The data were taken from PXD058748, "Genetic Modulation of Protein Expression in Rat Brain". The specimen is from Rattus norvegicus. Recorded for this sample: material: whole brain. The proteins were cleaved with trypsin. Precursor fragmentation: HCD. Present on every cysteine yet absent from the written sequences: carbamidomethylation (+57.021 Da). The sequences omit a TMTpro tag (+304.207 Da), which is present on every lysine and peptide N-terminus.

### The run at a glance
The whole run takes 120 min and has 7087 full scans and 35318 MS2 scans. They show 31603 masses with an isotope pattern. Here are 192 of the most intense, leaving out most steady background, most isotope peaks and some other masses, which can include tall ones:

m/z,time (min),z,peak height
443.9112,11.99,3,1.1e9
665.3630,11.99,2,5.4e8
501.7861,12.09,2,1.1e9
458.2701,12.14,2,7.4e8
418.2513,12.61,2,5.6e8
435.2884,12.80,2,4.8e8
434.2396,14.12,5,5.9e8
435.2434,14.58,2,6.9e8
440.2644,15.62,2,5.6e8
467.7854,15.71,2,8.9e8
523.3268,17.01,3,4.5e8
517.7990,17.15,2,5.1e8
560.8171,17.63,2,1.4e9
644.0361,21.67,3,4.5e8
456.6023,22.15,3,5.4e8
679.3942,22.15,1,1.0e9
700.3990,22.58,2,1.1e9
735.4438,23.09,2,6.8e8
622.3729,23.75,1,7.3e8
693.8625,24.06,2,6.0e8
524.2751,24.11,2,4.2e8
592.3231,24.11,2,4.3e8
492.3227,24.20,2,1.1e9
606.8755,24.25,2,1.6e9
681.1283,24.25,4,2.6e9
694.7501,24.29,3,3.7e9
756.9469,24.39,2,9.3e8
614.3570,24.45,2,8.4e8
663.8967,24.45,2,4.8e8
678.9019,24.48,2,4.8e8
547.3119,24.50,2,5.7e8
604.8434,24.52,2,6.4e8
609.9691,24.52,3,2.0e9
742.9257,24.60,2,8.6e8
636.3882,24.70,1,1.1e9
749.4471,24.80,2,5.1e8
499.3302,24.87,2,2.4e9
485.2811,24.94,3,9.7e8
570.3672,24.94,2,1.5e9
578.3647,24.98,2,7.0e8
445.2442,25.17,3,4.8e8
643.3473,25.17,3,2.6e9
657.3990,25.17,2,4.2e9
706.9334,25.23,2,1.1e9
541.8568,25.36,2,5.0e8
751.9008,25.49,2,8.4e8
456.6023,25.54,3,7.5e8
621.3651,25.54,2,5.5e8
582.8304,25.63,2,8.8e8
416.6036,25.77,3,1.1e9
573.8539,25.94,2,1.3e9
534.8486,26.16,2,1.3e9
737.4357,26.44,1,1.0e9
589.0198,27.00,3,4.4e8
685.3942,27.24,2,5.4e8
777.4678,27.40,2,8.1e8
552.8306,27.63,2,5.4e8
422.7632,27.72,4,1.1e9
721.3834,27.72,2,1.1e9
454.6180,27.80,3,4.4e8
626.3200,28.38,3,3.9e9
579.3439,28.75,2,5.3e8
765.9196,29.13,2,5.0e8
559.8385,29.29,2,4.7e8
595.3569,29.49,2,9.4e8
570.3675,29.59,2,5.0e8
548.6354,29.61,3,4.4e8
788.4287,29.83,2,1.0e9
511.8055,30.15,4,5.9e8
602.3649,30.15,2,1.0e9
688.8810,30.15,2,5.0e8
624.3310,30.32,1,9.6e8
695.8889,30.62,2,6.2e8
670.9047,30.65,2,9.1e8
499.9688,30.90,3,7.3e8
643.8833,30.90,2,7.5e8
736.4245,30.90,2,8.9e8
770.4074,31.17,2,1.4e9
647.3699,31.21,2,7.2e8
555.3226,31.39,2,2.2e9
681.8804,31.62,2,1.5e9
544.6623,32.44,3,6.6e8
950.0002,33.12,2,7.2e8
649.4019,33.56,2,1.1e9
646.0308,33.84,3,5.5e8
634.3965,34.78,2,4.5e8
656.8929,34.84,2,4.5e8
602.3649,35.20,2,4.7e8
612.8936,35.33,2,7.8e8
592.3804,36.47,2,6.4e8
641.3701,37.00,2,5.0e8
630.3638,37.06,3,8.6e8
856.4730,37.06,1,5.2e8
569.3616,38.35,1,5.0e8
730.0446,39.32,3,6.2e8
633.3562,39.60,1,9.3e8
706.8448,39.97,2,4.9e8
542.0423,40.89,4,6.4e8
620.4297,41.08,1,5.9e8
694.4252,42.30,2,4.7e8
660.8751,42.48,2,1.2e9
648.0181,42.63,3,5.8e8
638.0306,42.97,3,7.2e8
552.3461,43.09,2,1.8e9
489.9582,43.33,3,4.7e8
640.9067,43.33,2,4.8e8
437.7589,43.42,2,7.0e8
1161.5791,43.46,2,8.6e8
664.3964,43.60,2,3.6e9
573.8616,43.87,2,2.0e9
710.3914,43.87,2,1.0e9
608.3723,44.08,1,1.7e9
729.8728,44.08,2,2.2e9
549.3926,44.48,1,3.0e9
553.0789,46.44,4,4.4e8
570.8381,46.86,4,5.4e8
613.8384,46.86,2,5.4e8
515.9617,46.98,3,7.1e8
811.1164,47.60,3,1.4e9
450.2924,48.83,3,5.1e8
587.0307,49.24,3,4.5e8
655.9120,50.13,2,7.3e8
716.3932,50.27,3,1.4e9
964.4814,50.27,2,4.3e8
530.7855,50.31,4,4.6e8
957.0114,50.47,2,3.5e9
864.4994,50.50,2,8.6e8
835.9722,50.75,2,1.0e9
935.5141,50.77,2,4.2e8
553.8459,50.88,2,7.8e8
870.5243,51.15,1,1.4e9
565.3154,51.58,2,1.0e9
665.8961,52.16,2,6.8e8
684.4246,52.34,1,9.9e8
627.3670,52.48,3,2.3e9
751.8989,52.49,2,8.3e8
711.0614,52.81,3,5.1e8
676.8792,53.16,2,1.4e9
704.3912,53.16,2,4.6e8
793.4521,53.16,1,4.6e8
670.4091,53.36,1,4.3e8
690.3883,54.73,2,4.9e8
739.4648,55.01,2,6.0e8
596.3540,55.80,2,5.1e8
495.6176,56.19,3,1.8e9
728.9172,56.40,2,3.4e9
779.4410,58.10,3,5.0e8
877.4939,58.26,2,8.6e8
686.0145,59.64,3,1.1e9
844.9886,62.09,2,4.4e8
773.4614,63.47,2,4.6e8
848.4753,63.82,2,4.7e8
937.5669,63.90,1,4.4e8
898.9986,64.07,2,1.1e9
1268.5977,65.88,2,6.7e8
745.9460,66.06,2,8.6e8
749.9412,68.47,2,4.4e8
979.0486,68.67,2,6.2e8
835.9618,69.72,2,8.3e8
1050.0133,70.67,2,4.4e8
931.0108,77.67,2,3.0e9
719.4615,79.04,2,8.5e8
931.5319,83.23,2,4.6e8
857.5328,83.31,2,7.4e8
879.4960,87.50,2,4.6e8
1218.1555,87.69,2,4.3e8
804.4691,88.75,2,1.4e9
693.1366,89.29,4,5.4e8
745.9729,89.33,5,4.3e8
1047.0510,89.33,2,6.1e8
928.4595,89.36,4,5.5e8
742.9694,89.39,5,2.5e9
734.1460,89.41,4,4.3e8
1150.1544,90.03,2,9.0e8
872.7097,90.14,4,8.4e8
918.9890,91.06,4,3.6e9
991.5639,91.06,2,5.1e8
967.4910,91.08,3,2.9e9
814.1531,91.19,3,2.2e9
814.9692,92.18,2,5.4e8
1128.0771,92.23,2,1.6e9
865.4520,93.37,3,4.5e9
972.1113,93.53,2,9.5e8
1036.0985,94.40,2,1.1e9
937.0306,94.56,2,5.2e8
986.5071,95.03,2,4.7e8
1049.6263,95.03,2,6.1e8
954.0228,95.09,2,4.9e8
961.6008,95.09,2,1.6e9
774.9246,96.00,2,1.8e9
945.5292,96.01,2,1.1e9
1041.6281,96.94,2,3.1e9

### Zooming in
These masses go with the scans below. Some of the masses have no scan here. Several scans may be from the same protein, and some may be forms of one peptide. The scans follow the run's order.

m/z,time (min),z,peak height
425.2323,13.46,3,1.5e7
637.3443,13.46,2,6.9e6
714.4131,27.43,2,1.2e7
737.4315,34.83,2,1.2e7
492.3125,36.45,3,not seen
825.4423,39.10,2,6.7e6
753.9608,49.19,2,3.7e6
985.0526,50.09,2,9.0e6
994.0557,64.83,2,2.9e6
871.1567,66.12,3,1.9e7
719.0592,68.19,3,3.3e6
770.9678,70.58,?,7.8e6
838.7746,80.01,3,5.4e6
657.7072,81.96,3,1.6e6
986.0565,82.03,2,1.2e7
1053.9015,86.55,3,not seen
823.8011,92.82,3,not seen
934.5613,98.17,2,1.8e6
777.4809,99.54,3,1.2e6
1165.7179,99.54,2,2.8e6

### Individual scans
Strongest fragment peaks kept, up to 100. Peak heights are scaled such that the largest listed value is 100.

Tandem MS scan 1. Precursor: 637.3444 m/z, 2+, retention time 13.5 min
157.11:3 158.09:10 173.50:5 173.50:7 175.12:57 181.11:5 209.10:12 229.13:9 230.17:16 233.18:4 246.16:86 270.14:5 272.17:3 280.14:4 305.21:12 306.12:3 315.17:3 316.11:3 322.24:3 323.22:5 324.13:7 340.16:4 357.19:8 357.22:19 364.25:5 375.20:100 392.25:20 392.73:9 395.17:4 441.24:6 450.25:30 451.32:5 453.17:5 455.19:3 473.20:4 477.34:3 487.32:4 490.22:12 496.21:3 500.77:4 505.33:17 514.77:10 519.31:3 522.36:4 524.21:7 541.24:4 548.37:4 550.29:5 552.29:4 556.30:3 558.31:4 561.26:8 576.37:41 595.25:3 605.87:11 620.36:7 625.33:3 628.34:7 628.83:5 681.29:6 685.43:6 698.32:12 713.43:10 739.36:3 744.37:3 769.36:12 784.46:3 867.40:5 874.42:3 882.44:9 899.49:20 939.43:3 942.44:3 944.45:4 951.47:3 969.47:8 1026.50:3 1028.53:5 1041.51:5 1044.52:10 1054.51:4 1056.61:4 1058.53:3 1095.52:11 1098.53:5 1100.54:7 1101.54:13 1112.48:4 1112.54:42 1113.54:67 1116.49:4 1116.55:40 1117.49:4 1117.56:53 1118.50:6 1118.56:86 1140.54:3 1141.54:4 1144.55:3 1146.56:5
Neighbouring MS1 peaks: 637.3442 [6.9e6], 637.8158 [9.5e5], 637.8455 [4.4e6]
What it could be:
  SLAHADEAR, probability 99%
Protein: Unconventional myosin-XVIIIa (Myo18a, D3ZFD0)
Fragment ions: 157.11 y1-H2O, 158.09 y1-NH3, 175.12 y1, 181.11 internal AH-CO, 209.10 internal AH, 229.13 y2-NH3, 246.16 y2, 280.14 internal AHA, 305.21 cleaved tag, 316.11 internal ADE, 324.13 internal HAD, 357.19 y3-H2O, 357.22 b4++, 364.25 a1, 375.20 y3, 392.25 b1, 392.73 b5++, 395.17 internal AHAD, 441.24 b6-H2O++, 450.25 b6++, 453.17 internal HADE, 473.20 y4-NH3, 477.34 a2, 487.32 b2-H2O, 490.22 y4, 505.33 b2, 514.77 b7++, 548.37 a3, 550.29 b8++, 561.26 y5, 576.37 b3, 628.34 precursor-H2O++, 628.83 precursor-NH3++, 681.29 y6-NH3, 685.43 a4, 698.32 y6, 713.43 b4, 769.36 y7, 784.46 b5, 882.44 y8, 899.49 b6, 1028.53 b7

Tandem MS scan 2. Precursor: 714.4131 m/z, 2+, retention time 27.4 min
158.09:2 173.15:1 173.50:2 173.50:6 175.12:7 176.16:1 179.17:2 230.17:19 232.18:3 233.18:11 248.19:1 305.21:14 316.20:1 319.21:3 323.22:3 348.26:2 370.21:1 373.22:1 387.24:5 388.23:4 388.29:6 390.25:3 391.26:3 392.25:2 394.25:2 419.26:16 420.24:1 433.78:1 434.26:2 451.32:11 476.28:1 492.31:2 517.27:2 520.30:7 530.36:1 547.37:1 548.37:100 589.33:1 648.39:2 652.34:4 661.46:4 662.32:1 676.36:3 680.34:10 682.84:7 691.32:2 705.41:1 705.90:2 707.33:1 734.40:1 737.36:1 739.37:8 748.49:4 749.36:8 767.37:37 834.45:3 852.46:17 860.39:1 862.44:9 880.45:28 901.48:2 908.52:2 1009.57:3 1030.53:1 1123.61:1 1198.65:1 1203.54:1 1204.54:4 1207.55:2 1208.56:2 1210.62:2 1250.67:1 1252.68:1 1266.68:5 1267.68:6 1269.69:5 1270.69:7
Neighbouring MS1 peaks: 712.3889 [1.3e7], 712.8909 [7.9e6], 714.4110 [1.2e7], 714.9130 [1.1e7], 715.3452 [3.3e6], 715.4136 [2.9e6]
What it could be:
  NTCSIPK, probability 99%
Protein: Phosphodiesterase (Pde8a, Q76KC6)
Fragment ions: 305.21 cleaved tag, 391.26 a1, 419.26 b1, 451.32 y1, 492.31 a2, 520.30 b2, 530.36 y2-H2O, 548.37 y2, 652.34 a3, 661.46 y3, 662.32 b3-H2O, 680.34 b3, 705.41 precursor-H2O++, 705.90 precursor-NH3++, 739.37 a4, 748.49 y4, 749.36 b4-H2O, 767.37 b4, 852.46 a5, 862.44 b5-H2O, 880.45 b5, 908.52 y5, 1009.57 y6

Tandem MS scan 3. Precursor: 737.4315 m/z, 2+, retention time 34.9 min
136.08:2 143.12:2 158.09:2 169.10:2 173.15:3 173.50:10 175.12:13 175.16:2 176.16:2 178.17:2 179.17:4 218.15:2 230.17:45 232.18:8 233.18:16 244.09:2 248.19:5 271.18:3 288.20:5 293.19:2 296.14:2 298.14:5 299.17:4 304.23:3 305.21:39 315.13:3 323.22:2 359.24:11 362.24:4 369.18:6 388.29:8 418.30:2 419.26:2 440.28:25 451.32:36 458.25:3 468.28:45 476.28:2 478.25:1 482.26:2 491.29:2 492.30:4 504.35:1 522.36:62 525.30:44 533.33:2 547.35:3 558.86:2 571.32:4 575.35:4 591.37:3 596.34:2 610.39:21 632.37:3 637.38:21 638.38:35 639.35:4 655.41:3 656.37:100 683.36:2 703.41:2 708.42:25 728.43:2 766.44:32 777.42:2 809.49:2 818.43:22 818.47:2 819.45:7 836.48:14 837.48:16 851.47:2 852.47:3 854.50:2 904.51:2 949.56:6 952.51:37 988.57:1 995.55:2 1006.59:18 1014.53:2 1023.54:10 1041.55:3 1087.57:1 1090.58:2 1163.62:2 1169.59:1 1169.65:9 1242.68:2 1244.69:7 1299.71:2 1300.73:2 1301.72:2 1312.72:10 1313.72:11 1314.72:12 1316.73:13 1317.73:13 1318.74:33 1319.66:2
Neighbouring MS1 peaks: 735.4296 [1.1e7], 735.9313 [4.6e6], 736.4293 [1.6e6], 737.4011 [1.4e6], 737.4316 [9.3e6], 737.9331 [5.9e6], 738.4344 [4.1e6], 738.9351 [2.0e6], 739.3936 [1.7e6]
What it could be:
  YGIQADAK, probability 99%
Protein: FERM domain containing kindlin 2 (Fermt2, A0A8I6G699)
Fragment ions: 136.08 imm Y, 299.17 internal GIQ, 305.21 cleaved tag, 315.13 internal QAD, 440.28 a1, 451.32 y1, 468.28 b1, 504.35 y2-H2O, 522.36 y2, 525.30 b2, 610.39 a3, 637.38 y3, 638.38 b3, 708.42 y4, 728.43 precursor-H2O++, 766.44 b4, 809.49 a5, 818.47 y5-H2O, 819.45 y5-NH3, 836.48 y5, 837.48 b5, 949.56 y6, 952.51 b6, 988.57 y7-H2O, 995.55 a7, 1006.59 y7, 1023.54 b7

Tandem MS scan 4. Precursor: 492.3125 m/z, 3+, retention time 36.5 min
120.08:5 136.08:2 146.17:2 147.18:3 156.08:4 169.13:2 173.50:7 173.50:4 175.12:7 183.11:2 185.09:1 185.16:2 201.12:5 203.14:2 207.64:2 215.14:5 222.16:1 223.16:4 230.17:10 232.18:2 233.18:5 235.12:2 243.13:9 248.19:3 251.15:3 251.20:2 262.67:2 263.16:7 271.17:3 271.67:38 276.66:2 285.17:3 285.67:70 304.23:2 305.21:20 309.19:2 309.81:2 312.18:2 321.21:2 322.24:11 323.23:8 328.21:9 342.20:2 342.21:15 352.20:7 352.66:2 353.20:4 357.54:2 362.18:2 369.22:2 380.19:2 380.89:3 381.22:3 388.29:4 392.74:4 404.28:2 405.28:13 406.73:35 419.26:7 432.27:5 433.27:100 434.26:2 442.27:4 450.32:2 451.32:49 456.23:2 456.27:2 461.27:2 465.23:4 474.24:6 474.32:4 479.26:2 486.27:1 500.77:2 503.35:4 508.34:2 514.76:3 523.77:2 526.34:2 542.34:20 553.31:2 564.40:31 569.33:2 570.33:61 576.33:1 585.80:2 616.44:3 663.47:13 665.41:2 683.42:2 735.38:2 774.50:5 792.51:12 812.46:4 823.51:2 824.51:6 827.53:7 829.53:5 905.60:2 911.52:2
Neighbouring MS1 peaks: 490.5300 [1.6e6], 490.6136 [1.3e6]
What it could be:
  QHIEVLK, probability 99%
Protein: ERC protein 2 (Erc2, Q8K3M6) (or a close relative)
Fragment ions: 215.14 internal IE-CO, 223.16 internal HI-CO, 243.13 internal IE, 251.15 internal HI, 276.66 b2-H2O++, 285.67 b2++, 305.21 cleaved tag, 342.20 internal IEV, 342.21 b3++, 362.18 internal HIE-H2O, 380.19 internal HIE, 405.28 a1, 406.73 b4++, 433.27 b1, 451.32 y1, 456.27 b5++, 479.26 internal HIEV, 542.34 a2, 553.31 b2-NH3, 564.40 y2, 570.33 b2, 663.47 y3, 665.41 b3-H2O, 683.42 b3, 774.50 y4-H2O, 792.51 y4, 812.46 b4, 905.60 y5, 911.52 b5

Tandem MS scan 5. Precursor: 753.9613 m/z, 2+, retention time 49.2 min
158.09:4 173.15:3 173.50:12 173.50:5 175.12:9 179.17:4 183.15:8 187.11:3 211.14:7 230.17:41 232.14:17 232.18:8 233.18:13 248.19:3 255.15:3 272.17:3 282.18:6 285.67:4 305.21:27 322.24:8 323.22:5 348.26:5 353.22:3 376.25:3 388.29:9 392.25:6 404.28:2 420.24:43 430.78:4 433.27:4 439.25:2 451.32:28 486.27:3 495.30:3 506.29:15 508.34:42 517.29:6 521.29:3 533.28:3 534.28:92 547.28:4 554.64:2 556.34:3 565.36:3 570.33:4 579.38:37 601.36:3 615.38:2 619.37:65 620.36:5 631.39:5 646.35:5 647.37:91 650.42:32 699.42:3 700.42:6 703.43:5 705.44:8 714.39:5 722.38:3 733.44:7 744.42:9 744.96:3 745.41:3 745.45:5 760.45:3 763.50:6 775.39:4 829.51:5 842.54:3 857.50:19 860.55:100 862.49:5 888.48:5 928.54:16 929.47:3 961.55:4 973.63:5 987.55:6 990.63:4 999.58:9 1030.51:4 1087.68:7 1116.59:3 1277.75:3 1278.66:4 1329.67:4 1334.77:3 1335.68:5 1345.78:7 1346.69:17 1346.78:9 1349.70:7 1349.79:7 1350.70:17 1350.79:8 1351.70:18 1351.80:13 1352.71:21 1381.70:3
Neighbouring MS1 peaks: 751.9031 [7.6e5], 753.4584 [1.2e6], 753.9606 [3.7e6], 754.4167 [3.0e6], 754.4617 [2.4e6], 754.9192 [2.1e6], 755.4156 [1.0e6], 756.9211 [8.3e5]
What it could be:
  DNIPLAAGK, probability 99%
Protein: Phosphatidylinositol polyphosphate 5-phosphatase type IV (Inpp5e, Q9WVR1)
Fragment ions: 183.15 internal IP-CO, 211.14 internal IP, 282.18 internal PLA, 305.21 cleaved tag, 353.22 internal PLAA, 392.25 a1, 420.24 b1, 430.78 y6++, 451.32 y1, 506.29 a2, 508.34 y2, 534.28 b2, 579.38 y3, 619.37 a3, 647.37 b3, 650.42 y4, 744.42 b4, 744.96 precursor-H2O++, 745.45 precursor-NH3++, 763.50 y5, 829.51 a5, 857.50 b5, 860.55 y6, 928.54 b6, 973.63 y7, 999.58 b7, 1087.68 y8
Probably mixed in: SEVLEVSVEGR, 2+, precursor 754.42. Ions: 175.12 y1, 232.14 y2, 521.29 b2, 547.28 y5, 620.36 b3, 646.35 y6, 733.44 b4, 775.39 y7, 862.49 b5, 888.48 y8, 961.55 b6, 987.55 y9, 1116.59 y10

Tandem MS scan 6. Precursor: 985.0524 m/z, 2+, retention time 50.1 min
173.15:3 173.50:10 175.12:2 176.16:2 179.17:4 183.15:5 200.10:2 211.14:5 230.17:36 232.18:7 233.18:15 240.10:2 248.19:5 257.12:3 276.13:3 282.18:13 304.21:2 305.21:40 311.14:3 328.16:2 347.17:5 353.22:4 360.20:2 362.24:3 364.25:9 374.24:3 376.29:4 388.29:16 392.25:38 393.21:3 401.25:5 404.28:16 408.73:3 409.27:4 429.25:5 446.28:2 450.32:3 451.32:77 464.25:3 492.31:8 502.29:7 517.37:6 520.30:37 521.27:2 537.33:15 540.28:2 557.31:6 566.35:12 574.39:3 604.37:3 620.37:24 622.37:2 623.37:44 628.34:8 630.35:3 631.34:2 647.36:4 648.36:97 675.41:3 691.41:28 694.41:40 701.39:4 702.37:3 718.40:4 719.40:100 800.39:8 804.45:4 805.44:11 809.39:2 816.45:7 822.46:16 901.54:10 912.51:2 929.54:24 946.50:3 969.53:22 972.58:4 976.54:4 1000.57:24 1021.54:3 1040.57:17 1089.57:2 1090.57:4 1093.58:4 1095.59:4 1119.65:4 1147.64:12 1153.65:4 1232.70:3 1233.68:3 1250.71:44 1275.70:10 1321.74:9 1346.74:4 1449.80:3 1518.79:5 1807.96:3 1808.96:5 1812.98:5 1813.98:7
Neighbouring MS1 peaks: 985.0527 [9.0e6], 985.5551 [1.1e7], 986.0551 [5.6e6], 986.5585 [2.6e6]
What it could be:
  SQQAPLAFQAGDK, probability 99%
Protein: Chondroitin sulfate proteoglycan 4 (Cspg4, Q00657)
Fragment ions: 183.15 internal PL-CO, 200.10 internal QA, 211.14 internal PL, 257.12 internal QQ, 276.13 internal FQ, 282.18 internal APL, 305.21 cleaved tag, 328.16 internal QQA, 347.17 internal AFQ, 353.22 internal APLA, 364.25 a1, 392.25 b1, 429.25 internal PLAF, 451.32 y1, 492.31 a2, 502.29 b2-H2O, 520.30 b2, 557.31 internal PLAFQ, 566.35 y2, 620.37 a3, 623.37 y3, 628.34 internal PLAFQA, 630.35 b3-H2O, 631.34 b3-NH3, 648.36 b3, 691.41 a4, 694.41 y4, 701.39 b4-H2O, 702.37 b4-NH3, 719.40 b4, 804.45 y5-H2O, 805.44 y5-NH3, 816.45 b5, 822.46 y5, 901.54 a6, 912.51 b6-NH3, 929.54 b6, 969.53 y6, 972.58 a7, 976.54 precursor-NH3++, 1000.57 b7, 1040.57 y7, 1119.65 a8, 1147.64 b8, 1153.65 y8, 1232.70 y9-H2O, 1233.68 y9-NH3, 1250.71 y9, 1275.70 b9, 1321.74 y10, 1346.74 b10, 1449.80 y11, 1518.79 b12

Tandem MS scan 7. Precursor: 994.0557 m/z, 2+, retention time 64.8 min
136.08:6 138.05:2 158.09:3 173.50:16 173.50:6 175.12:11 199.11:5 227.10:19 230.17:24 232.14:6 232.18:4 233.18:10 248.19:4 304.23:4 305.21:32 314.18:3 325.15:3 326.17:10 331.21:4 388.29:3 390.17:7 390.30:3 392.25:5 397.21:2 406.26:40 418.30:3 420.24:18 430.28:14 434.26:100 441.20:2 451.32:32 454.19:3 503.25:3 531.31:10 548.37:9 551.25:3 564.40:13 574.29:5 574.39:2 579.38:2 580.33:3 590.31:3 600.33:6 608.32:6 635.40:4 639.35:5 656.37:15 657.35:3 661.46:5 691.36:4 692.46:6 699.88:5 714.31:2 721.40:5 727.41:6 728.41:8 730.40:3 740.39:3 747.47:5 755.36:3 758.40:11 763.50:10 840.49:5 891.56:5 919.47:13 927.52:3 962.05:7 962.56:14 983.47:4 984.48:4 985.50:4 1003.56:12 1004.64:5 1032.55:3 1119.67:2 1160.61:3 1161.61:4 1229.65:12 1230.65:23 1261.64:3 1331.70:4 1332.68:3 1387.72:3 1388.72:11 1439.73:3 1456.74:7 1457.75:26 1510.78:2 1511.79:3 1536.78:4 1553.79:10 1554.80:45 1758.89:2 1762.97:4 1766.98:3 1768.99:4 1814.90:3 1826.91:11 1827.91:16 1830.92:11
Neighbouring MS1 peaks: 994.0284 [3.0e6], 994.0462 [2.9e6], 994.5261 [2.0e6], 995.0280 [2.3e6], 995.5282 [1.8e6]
What it could be:
  DSTM(+15.99)LDLQAQLK, probability 90%
Protein: ERC protein 2 (Erc2, Q8K3M6)
Fragment ions: 305.21 cleaved tag, 392.25 a1, 420.24 b1, 451.32 y1, 564.40 y2, 580.33 a3, 590.31 b3-H2O, 608.32 b3, 691.36 b4-CH4SO, 692.46 y3, 755.36 b4, 763.50 y4, 891.56 y5, 919.47 b6-CH4SO, 962.05 precursor-CH4SO++, 962.56 precursor-CH4SO++ M+1, 983.47 b6, 1004.64 y6, 1032.55 b7-CH4SO, 1119.67 y7, 1160.61 b8-CH4SO, 1161.61 b8-CH4SO M+1, 1536.78 b11

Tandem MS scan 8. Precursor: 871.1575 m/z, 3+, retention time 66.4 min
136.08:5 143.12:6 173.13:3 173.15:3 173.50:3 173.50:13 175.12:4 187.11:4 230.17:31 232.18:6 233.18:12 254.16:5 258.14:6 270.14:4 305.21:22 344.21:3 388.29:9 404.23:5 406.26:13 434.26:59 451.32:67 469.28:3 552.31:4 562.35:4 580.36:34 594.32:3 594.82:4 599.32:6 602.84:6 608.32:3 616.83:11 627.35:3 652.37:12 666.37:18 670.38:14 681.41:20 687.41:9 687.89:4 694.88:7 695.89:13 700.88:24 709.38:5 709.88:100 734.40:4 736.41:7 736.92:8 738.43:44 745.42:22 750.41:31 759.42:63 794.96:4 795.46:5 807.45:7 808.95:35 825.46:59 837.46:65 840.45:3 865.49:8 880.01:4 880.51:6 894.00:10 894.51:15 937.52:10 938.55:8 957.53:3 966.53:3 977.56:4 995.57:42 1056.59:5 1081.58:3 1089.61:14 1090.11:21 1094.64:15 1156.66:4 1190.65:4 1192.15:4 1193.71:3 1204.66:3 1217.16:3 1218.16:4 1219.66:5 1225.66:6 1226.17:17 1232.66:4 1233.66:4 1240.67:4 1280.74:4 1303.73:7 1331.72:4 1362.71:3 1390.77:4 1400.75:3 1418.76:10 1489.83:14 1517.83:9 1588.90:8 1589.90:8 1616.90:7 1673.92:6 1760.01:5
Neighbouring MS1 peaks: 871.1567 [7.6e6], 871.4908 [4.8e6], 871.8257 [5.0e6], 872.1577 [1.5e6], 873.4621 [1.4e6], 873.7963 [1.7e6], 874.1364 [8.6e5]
What it could be:
  EPRPPSYTVSVVGLSGTEK, probability 99%
Protein: Rho GTPase-activating protein 5 (Arhgap5, A6HBI5)
Fragment ions: 136.08 imm Y, 187.11 internal VS, 254.16 internal PR, 258.14 internal GLS, 305.21 cleaved tag, 344.21 b3++, 404.23 y5-H2O++, 406.26 a1, 434.26 b1, 451.32 y1, 562.35 y2-H2O, 580.36 y2, 608.32 b8-NH3++, 616.83 b8++, 666.37 b9++, 670.38 b3-NH3, 681.41 y3, 687.41 b3, 700.88 b10-H2O++, 709.88 b10++, 738.43 y4, 750.41 b11-H2O++, 759.42 b11++, 807.45 y5-H2O, 808.95 b12++, 825.46 y5, 837.46 b13++, 865.49 precursor-NH3+++, 894.00 b14++, 894.51 b14++ M+1, 937.52 b15++, 938.55 y6, 957.53 b16-NH3++, 977.56 y7-H2O, 995.57 y7, 1089.61 y18++, 1090.11 y18++ M+1, 1094.64 y8, 1193.71 y9, 1204.66 a8, 1232.66 b8, 1233.66 b8 M+1, 1280.74 y10, 1303.73 a9, 1331.72 b9, 1390.77 a10, 1400.75 b10-H2O, 1418.76 b10, 1489.83 a11, 1517.83 b11, 1588.90 a12, 1589.90 a12 M+1, 1616.90 b12, 1673.92 b13

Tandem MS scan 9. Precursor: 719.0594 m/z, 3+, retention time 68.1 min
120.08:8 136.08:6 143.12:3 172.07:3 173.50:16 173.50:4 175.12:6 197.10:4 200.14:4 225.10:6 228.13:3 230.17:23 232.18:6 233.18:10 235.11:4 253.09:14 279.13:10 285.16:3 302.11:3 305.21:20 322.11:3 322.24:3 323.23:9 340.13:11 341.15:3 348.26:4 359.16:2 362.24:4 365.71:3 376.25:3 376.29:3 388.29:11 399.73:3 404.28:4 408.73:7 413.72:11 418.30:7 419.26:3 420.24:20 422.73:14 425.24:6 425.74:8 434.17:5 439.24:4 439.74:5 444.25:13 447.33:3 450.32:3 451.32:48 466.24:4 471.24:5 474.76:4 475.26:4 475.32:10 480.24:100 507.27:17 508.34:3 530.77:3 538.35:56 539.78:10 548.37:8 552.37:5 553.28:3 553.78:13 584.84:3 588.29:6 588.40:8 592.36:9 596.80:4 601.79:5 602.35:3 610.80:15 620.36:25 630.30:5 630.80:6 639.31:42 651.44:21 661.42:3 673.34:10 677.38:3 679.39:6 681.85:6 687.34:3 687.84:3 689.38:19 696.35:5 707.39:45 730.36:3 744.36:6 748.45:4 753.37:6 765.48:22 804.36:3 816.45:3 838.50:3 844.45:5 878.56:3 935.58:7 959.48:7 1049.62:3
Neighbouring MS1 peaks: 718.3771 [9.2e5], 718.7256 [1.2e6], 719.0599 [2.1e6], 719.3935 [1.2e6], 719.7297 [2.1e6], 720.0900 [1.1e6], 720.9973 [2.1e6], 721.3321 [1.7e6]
What it could be:
  DSLSHDFNGLNLSK, probability 99%
Protein: UPF2, regulator of nonsense mediated mRNA decay (Upf2, A0ABK0L3P4)
Fragment ions: 120.08 imm F, 172.07 internal NG, 197.10 internal SH-CO, 200.14 internal LN-CO, 225.10 internal SH, 228.13 internal LN, 253.09 internal HD, 285.16 internal NGL, 305.21 cleaved tag, 322.11 internal SHD-H2O, 340.13 internal SHD, 413.72 b5-H2O++, 420.24 b1, 422.73 b5++, 434.17 internal DFNG, 451.32 y1, 471.24 b6-H2O++, 480.24 b6++, 507.27 b2, 538.35 y2, 553.78 b7++, 592.36 a3, 601.79 b8-H2O++, 602.35 b3-H2O, 610.80 b8++, 620.36 b3, 630.30 b9-H2O++, 630.80 b9-NH3++, 639.31 b9++, 651.44 y3, 679.39 a4, 687.34 b10-NH3++, 687.84 b10-NH3++ M+1, 689.38 b4-H2O, 707.39 b4, 744.36 b11-NH3++, 748.45 y4-NH3, 765.48 y4, 816.45 a5, 844.45 b5, 878.56 y5, 935.58 y6, 959.48 b6, 1049.62 y7

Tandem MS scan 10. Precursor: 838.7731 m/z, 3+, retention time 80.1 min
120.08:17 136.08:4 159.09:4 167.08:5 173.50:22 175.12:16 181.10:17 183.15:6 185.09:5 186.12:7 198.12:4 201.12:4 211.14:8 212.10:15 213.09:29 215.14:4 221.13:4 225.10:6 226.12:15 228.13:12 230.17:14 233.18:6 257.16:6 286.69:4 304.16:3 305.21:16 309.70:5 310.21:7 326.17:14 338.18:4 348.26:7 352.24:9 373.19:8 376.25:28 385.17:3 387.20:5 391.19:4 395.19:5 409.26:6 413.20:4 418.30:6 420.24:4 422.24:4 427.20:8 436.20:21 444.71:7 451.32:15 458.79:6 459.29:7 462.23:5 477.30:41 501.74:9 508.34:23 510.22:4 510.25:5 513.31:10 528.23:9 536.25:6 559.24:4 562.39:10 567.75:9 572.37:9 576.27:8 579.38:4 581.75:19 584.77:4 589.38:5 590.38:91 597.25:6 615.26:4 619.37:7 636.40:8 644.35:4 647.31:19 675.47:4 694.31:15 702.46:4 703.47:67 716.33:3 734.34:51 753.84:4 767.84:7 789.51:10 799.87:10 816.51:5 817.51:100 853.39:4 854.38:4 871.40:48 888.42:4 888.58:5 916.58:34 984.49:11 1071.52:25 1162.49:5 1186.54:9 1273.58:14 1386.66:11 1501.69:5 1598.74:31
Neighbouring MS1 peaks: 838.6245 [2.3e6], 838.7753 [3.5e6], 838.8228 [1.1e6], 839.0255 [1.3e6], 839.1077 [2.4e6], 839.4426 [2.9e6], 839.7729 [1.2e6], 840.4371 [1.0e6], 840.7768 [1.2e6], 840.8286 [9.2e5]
What it could be:
  ATLLNVPDLSDSIHSANASER, probability 99%
Protein: Tight junction protein ZO-1 (Tjp1, A0A0G2K2P5)
Fragment ions: 175.12 y1, 185.09 internal PD-CO, 201.12 internal LS, 213.09 internal PD, 215.14 internal TL, 225.10 internal HS, 228.13 internal LN, 304.16 y2, 305.21 cleaved tag, 326.17 internal PDL, 338.18 internal SIH, 348.26 a1, 373.19 y3-H2O, 376.25 b1, 391.19 y3, 413.20 internal PDLS, 427.20 y8-H2O++, 436.20 y8++, 459.29 b2-H2O, 462.23 y4, 477.30 b2, 528.23 internal PDLSD, 559.24 y5-NH3, 562.39 a3, 572.37 b3-H2O, 576.27 y5, 584.77 y11-H2O++, 590.38 b3, 615.26 internal PDLSDS, 647.31 y6, 675.47 a4, 703.47 b4, 716.33 y7-H2O, 734.34 y7, 789.51 a5, 799.87 y15++, 817.51 b5, 853.39 y8-H2O, 854.38 y8-NH3, 871.40 y8, 888.58 a6, 916.58 b6, 984.49 y9, 1071.52 y10, 1186.54 y11, 1273.58 y12, 1386.66 y13, 1501.69 y14, 1598.74 y15

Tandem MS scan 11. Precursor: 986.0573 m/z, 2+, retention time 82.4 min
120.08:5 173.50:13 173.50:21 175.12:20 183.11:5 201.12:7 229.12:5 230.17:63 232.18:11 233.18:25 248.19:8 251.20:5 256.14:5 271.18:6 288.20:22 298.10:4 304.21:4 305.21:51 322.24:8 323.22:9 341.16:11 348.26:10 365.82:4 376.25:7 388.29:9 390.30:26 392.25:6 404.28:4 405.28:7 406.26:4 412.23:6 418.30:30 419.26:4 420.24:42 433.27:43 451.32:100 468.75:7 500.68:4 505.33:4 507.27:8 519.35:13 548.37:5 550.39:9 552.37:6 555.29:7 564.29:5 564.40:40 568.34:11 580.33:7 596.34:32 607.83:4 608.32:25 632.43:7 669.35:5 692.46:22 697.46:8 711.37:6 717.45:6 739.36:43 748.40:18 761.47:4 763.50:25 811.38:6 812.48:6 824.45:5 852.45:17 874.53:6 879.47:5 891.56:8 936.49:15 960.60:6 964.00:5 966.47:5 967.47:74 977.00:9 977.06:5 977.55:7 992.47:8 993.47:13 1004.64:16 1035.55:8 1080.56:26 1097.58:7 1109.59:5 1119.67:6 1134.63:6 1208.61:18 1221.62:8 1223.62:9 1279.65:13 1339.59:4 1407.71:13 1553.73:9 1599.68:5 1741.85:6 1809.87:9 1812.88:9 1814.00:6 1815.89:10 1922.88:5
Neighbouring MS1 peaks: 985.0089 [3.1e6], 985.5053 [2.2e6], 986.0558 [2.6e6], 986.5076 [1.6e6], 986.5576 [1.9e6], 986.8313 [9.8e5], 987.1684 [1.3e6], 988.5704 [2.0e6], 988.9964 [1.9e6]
Against scan 7, this peptide measures about 16.00 Da lighter. The peaks in common include that scan's b3, y1, y2, y3, y4, y5, y6 and y7. Shifted by that mass: scan 7's b4 to 739.36, b6 to 967.47.
What it could be:
  DSTMLDLQAQLK, probability 99%
Protein: ERC protein 2 (Erc2, Q8K3M6)
Fragment ions: 305.21 cleaved tag, 392.25 a1, 420.24 b1, 451.32 y1, 507.27 b2, 564.40 y2, 580.33 a3, 608.32 b3, 692.46 y3, 711.37 a4, 739.36 b4, 763.50 y4, 824.45 a5, 852.45 b5, 874.53 y5-NH3, 891.56 y5, 967.47 b6, 977.06 precursor-H2O++, 1004.64 y6, 1080.56 b7, 1119.67 y7, 1208.61 b8, 1279.65 b9, 1407.71 b10
Probably mixed in: ITLETDEDMVTEIR, 2+, precursor 985.01. Ions: 175.12 y1, 288.20 y2, 519.35 b2, 632.43 b3, 748.40 y6, 761.47 b4, 977.55 b6, 992.47 y8, 1221.62 b8

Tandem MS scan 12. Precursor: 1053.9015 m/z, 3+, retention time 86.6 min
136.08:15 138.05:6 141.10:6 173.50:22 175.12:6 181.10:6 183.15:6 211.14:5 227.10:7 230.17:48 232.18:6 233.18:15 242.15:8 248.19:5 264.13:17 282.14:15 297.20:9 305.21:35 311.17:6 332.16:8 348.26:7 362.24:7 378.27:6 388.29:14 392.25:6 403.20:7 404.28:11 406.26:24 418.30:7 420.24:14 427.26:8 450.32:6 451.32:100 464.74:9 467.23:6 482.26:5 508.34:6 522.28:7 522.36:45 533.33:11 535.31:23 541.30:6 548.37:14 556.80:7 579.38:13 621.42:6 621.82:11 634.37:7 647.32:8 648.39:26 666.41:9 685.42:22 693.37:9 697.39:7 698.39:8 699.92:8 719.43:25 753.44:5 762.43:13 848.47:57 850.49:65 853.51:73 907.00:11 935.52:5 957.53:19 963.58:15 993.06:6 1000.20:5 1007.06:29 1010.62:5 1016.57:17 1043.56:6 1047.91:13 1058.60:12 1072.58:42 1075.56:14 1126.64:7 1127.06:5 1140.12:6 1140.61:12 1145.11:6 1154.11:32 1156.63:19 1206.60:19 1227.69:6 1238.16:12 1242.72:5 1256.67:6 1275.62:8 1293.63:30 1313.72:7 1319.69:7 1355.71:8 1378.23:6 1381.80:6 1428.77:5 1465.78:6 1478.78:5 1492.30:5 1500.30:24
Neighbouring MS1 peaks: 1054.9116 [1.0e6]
What it could be:
  DLTQSPEMSPTTIQVTYLPSSQK, probability 90%
Protein: Protein C1orf43 homolog (Q5XII8)
Fragment ions: 136.08 imm Y, 305.21 cleaved tag, 392.25 a1, 420.24 b1, 451.32 y1, 533.33 b2, 541.30 internal PTTIQ, 579.38 y2, 634.37 b3, 666.41 y3, 753.44 y4, 762.43 b4, 850.49 y5, 963.58 y6, 1075.56 b7, 1126.64 y7, 1206.60 b8, 1227.69 y8, 1275.62 b9-H2O, 1293.63 b9
Probably mixed in: TELAEPIAIRPTSETVMYPAYAK, 3+, precursor 1053.91. Ions: 522.36 y2, 535.31 b2, 648.39 b3, 685.42 y3, 719.43 b4, 848.47 b5, 853.51 y5, 1016.57 y6, 1058.60 b7, 1242.72 b9

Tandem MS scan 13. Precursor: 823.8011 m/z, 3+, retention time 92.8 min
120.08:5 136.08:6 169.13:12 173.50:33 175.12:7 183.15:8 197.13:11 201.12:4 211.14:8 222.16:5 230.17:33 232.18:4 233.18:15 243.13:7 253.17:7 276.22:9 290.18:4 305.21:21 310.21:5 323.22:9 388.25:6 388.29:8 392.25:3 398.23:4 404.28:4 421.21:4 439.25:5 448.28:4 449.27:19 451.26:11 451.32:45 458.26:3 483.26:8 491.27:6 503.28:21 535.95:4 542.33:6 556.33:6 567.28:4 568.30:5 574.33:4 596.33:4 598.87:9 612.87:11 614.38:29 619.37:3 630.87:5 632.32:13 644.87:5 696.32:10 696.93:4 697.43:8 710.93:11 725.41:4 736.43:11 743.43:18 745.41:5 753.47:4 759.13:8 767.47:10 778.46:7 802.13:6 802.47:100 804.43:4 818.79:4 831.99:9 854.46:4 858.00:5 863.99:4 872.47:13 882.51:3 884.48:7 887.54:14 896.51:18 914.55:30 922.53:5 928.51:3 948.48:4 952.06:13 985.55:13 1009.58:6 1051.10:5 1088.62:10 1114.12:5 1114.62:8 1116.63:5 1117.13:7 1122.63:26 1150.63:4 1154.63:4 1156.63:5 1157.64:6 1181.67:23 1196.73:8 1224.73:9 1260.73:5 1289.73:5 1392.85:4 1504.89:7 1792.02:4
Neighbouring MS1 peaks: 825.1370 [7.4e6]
What it could be:
  M(+15.99)DELRPLIPVLEEYK, probability 99%
Protein: Noelin (Olfm1, Q62609)
Fragment ions: 136.08 imm Y, 305.21 cleaved tag, 310.21 internal IPV, 439.25 internal PVLE, 451.32 y1, 483.26 b5++, 503.28 b2-CH4SO, 567.28 b2, 568.30 internal PVLEE, 614.38 y2, 632.32 b3-CH4SO, 644.87 b8++, 696.32 b3, 725.41 y3-H2O, 743.43 y3, 745.41 b4-CH4SO, 802.47 precursor-CH4SO+++, 854.46 y4-H2O, 863.99 b12++, 872.47 y4, 887.54 y12++, 928.51 b13++, 948.48 b5-NH3, 952.06 y13++, 985.55 y5, 1009.58 y14++, 1157.64 b7-H2O, 1181.67 y7, 1224.73 b8-CH4SO, 1504.89 y10, 1792.02 b13-CH4SO

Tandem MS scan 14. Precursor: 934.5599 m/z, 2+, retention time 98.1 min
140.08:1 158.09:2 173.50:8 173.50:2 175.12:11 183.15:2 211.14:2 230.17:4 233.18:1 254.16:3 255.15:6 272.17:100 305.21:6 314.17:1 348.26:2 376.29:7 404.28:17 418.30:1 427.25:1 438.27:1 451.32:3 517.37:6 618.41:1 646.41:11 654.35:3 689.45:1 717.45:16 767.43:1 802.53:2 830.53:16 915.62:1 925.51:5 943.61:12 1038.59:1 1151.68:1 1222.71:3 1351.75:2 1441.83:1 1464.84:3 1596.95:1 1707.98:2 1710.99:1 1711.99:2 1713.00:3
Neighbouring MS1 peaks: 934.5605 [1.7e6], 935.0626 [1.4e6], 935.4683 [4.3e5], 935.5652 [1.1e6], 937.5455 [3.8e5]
What it could be:
  VLEAILPLVQTDPR, probability 99%
Protein: CRK SH3-binding GNRP (Rapgef1, F1M8L9)
Fragment ions: 158.09 y1-NH3, 175.12 y1, 183.15 internal LP-CO, 211.14 internal LP, 254.16 y2-H2O, 255.15 y2-NH3, 272.17 y2, 305.21 cleaved tag, 314.17 internal LEA, 376.29 a1, 404.28 b1, 427.25 internal LEAI, 438.27 internal PLVQ, 517.37 b2, 618.41 a3, 646.41 b3, 654.35 internal PLVQTD, 689.45 a4, 717.45 b4, 802.53 a5, 830.53 b5, 915.62 a6, 925.51 y8, 943.61 b6, 1038.59 y9, 1151.68 y10, 1222.71 y11, 1351.75 y12, 1464.84 y13, 1596.95 b12

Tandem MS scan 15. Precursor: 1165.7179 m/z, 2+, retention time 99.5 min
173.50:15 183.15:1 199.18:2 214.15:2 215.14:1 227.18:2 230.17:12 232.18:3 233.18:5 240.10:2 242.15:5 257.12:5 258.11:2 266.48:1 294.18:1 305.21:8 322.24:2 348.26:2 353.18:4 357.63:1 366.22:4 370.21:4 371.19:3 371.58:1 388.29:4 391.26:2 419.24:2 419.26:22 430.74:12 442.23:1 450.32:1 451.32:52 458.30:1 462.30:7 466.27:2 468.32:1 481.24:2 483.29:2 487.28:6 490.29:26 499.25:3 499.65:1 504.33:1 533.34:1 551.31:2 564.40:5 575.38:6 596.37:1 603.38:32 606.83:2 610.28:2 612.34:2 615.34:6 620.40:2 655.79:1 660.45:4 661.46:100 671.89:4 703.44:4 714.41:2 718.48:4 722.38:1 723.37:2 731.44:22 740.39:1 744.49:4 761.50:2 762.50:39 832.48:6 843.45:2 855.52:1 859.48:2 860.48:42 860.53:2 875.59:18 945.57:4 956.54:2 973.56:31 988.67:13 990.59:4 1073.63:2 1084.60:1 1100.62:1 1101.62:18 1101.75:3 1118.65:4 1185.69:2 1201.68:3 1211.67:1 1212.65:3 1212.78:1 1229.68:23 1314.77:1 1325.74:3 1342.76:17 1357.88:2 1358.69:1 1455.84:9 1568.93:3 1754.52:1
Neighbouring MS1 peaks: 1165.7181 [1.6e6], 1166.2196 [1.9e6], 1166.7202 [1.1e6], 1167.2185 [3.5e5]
What it could be:
  NALQELQQIIITPIK, probability 99%
Protein: Sterile alpha motif domain containing 4B (Samd4b, A0A1W2Q6J6)
Fragment ions: 199.18 internal II-CO, 214.15 internal LQ-CO, 215.14 internal IT, 227.18 internal II, 240.10 internal QE-H2O, 242.15 internal LQ, 257.12 internal QQ, 258.11 internal QE, 305.21 cleaved tag, 353.18 internal LQE-H2O, 370.21 internal LQQ, 371.19 internal LQE, 391.26 a1, 419.26 b1, 442.23 internal ALQE, 451.32 y1, 462.30 a2, 468.32 internal QIII, 483.29 internal LQQI, 490.29 b2, 499.25 internal QELQ, 564.40 y2, 575.38 a3, 603.38 b3, 661.46 y3, 703.44 a4, 714.41 b4-NH3, 731.44 b4, 744.49 y4-H2O, 762.50 y4, 832.48 a5, 843.45 b5-NH3, 860.48 b5, 875.59 y5, 945.57 a6, 956.54 b6-NH3, 973.56 b6, 988.67 y6, 1073.63 a7, 1084.60 b7-NH3, 1101.62 b7, 1101.75 y7, 1201.68 a8, 1211.67 b8-H2O, 1212.65 b8-NH3, 1212.78 y8-NH3, 1229.68 b8, 1314.77 a9, 1325.74 b9-NH3, 1342.76 b9, 1357.88 y9, 1455.84 b10, 1568.93 b11

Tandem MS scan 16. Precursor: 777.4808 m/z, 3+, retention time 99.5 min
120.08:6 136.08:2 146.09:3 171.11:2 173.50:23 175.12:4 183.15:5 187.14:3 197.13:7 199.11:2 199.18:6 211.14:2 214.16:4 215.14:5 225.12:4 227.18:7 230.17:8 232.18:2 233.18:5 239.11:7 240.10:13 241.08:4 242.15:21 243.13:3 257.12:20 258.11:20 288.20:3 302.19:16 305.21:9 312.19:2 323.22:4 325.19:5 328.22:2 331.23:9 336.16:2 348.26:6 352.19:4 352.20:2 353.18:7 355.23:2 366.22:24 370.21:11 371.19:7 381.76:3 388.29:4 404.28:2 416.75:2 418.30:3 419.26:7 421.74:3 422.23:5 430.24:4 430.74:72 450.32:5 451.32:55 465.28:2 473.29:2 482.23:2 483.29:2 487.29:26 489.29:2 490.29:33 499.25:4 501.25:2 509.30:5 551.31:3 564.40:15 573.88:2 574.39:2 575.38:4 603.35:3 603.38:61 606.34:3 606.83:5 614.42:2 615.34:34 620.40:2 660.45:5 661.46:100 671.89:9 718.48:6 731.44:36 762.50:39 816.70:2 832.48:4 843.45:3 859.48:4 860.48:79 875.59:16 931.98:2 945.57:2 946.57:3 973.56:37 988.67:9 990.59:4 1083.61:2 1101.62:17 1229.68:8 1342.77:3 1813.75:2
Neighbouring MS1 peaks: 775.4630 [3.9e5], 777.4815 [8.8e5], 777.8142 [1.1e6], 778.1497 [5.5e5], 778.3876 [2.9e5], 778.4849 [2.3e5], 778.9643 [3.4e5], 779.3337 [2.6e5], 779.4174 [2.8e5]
The same neutral mass as scan 15, in a different charge state and at about the same time. The peaks in common include scan 15's b8, b9, y1, y2, y3, y4, y5 and y6.
What it could be:
  NALQELQQIIITPIK, probability 99%
Protein: Sterile alpha motif domain containing 4B (Samd4b, A0A1W2Q6J6)
Fragment ions: 171.11 internal TP-CO, 183.15 internal PI-CO, 187.14 internal IT-CO, 197.13 internal IT-H2O, 199.11 internal TP, 199.18 internal II-CO, 211.14 internal PI, 214.16 internal LQ-CO, 215.14 internal IT, 225.12 internal EL-H2O, 227.18 internal II, 240.10 internal QE-H2O, 242.15 internal LQ, 243.13 internal EL, 257.12 internal QQ, 258.11 internal QE, 305.21 cleaved tag, 312.19 internal ITP, 328.22 internal IIT, 331.23 y3++, 353.18 internal LQE-H2O, 355.23 internal QII, 370.21 internal LQQ, 371.19 internal LQE, 381.76 y4++, 419.26 b1, 451.32 y1, 483.29 internal LQQI, 490.29 b2, 499.25 internal QELQ, 564.40 y2, 575.38 a3, 603.38 b3, 661.46 y3, 731.44 b4, 762.50 y4, 832.48 a5, 843.45 b5-NH3, 860.48 b5, 875.59 y5, 945.57 a6, 973.56 b6, 988.67 y6, 1083.61 b7-H2O, 1101.62 b7, 1229.68 b8, 1342.77 b9

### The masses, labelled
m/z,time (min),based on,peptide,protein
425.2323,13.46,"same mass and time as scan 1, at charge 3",SLAHADEAR,Myo18a
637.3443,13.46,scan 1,SLAHADEAR,Myo18a
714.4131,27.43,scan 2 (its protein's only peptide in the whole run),NTCSIPK,Pde8a (rests on one peptide)
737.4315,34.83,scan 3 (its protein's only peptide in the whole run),YGIQADAK,Fermt2 (rests on one peptide)
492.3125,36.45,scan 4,QHIEVLK,Erc2 (or a close relative)
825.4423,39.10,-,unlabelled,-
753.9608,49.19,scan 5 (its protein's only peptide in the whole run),DNIPLAAGK,Inpp5e (rests on one peptide)
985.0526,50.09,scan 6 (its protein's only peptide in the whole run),SQQAPLAFQAGDK,Cspg4 (rests on one peptide)
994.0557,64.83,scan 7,DSTM(+15.99)LDLQAQLK,Erc2
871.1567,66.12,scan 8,EPRPPSYTVSVVGLSGTEK,Arhgap5
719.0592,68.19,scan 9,DSLSHDFNGLNLSK,Upf2
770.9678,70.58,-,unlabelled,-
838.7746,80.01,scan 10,ATLLNVPDLSDSIHSANASER,Tjp1
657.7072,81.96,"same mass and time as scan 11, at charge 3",DSTMLDLQAQLK,Erc2
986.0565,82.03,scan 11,DSTMLDLQAQLK,Erc2
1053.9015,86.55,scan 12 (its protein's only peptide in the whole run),DLTQSPEMSPTTIQVTYLPSSQK,Protein C1orf43 homolog (Q5XII8) (rests on one peptide)
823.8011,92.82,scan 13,M(+15.99)DELRPLIPVLEEYK,Olfm1
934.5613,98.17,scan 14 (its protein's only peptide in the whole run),VLEAILPLVQTDPR,Rapgef1 (rests on one peptide)
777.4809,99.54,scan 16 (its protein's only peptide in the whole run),NALQELQQIIITPIK,Samd4b (rests on one peptide)
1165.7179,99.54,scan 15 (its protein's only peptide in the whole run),NALQELQQIIITPIK,Samd4b (rests on one peptide)

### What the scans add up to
- Scans 4, 7 and 11: 2 peptides of ERC protein 2 (Erc2, Q8K3M6). These scans cover residues 144-155 and 469-475 of its 957 residues. 1 of the peptides could also come from a close relative.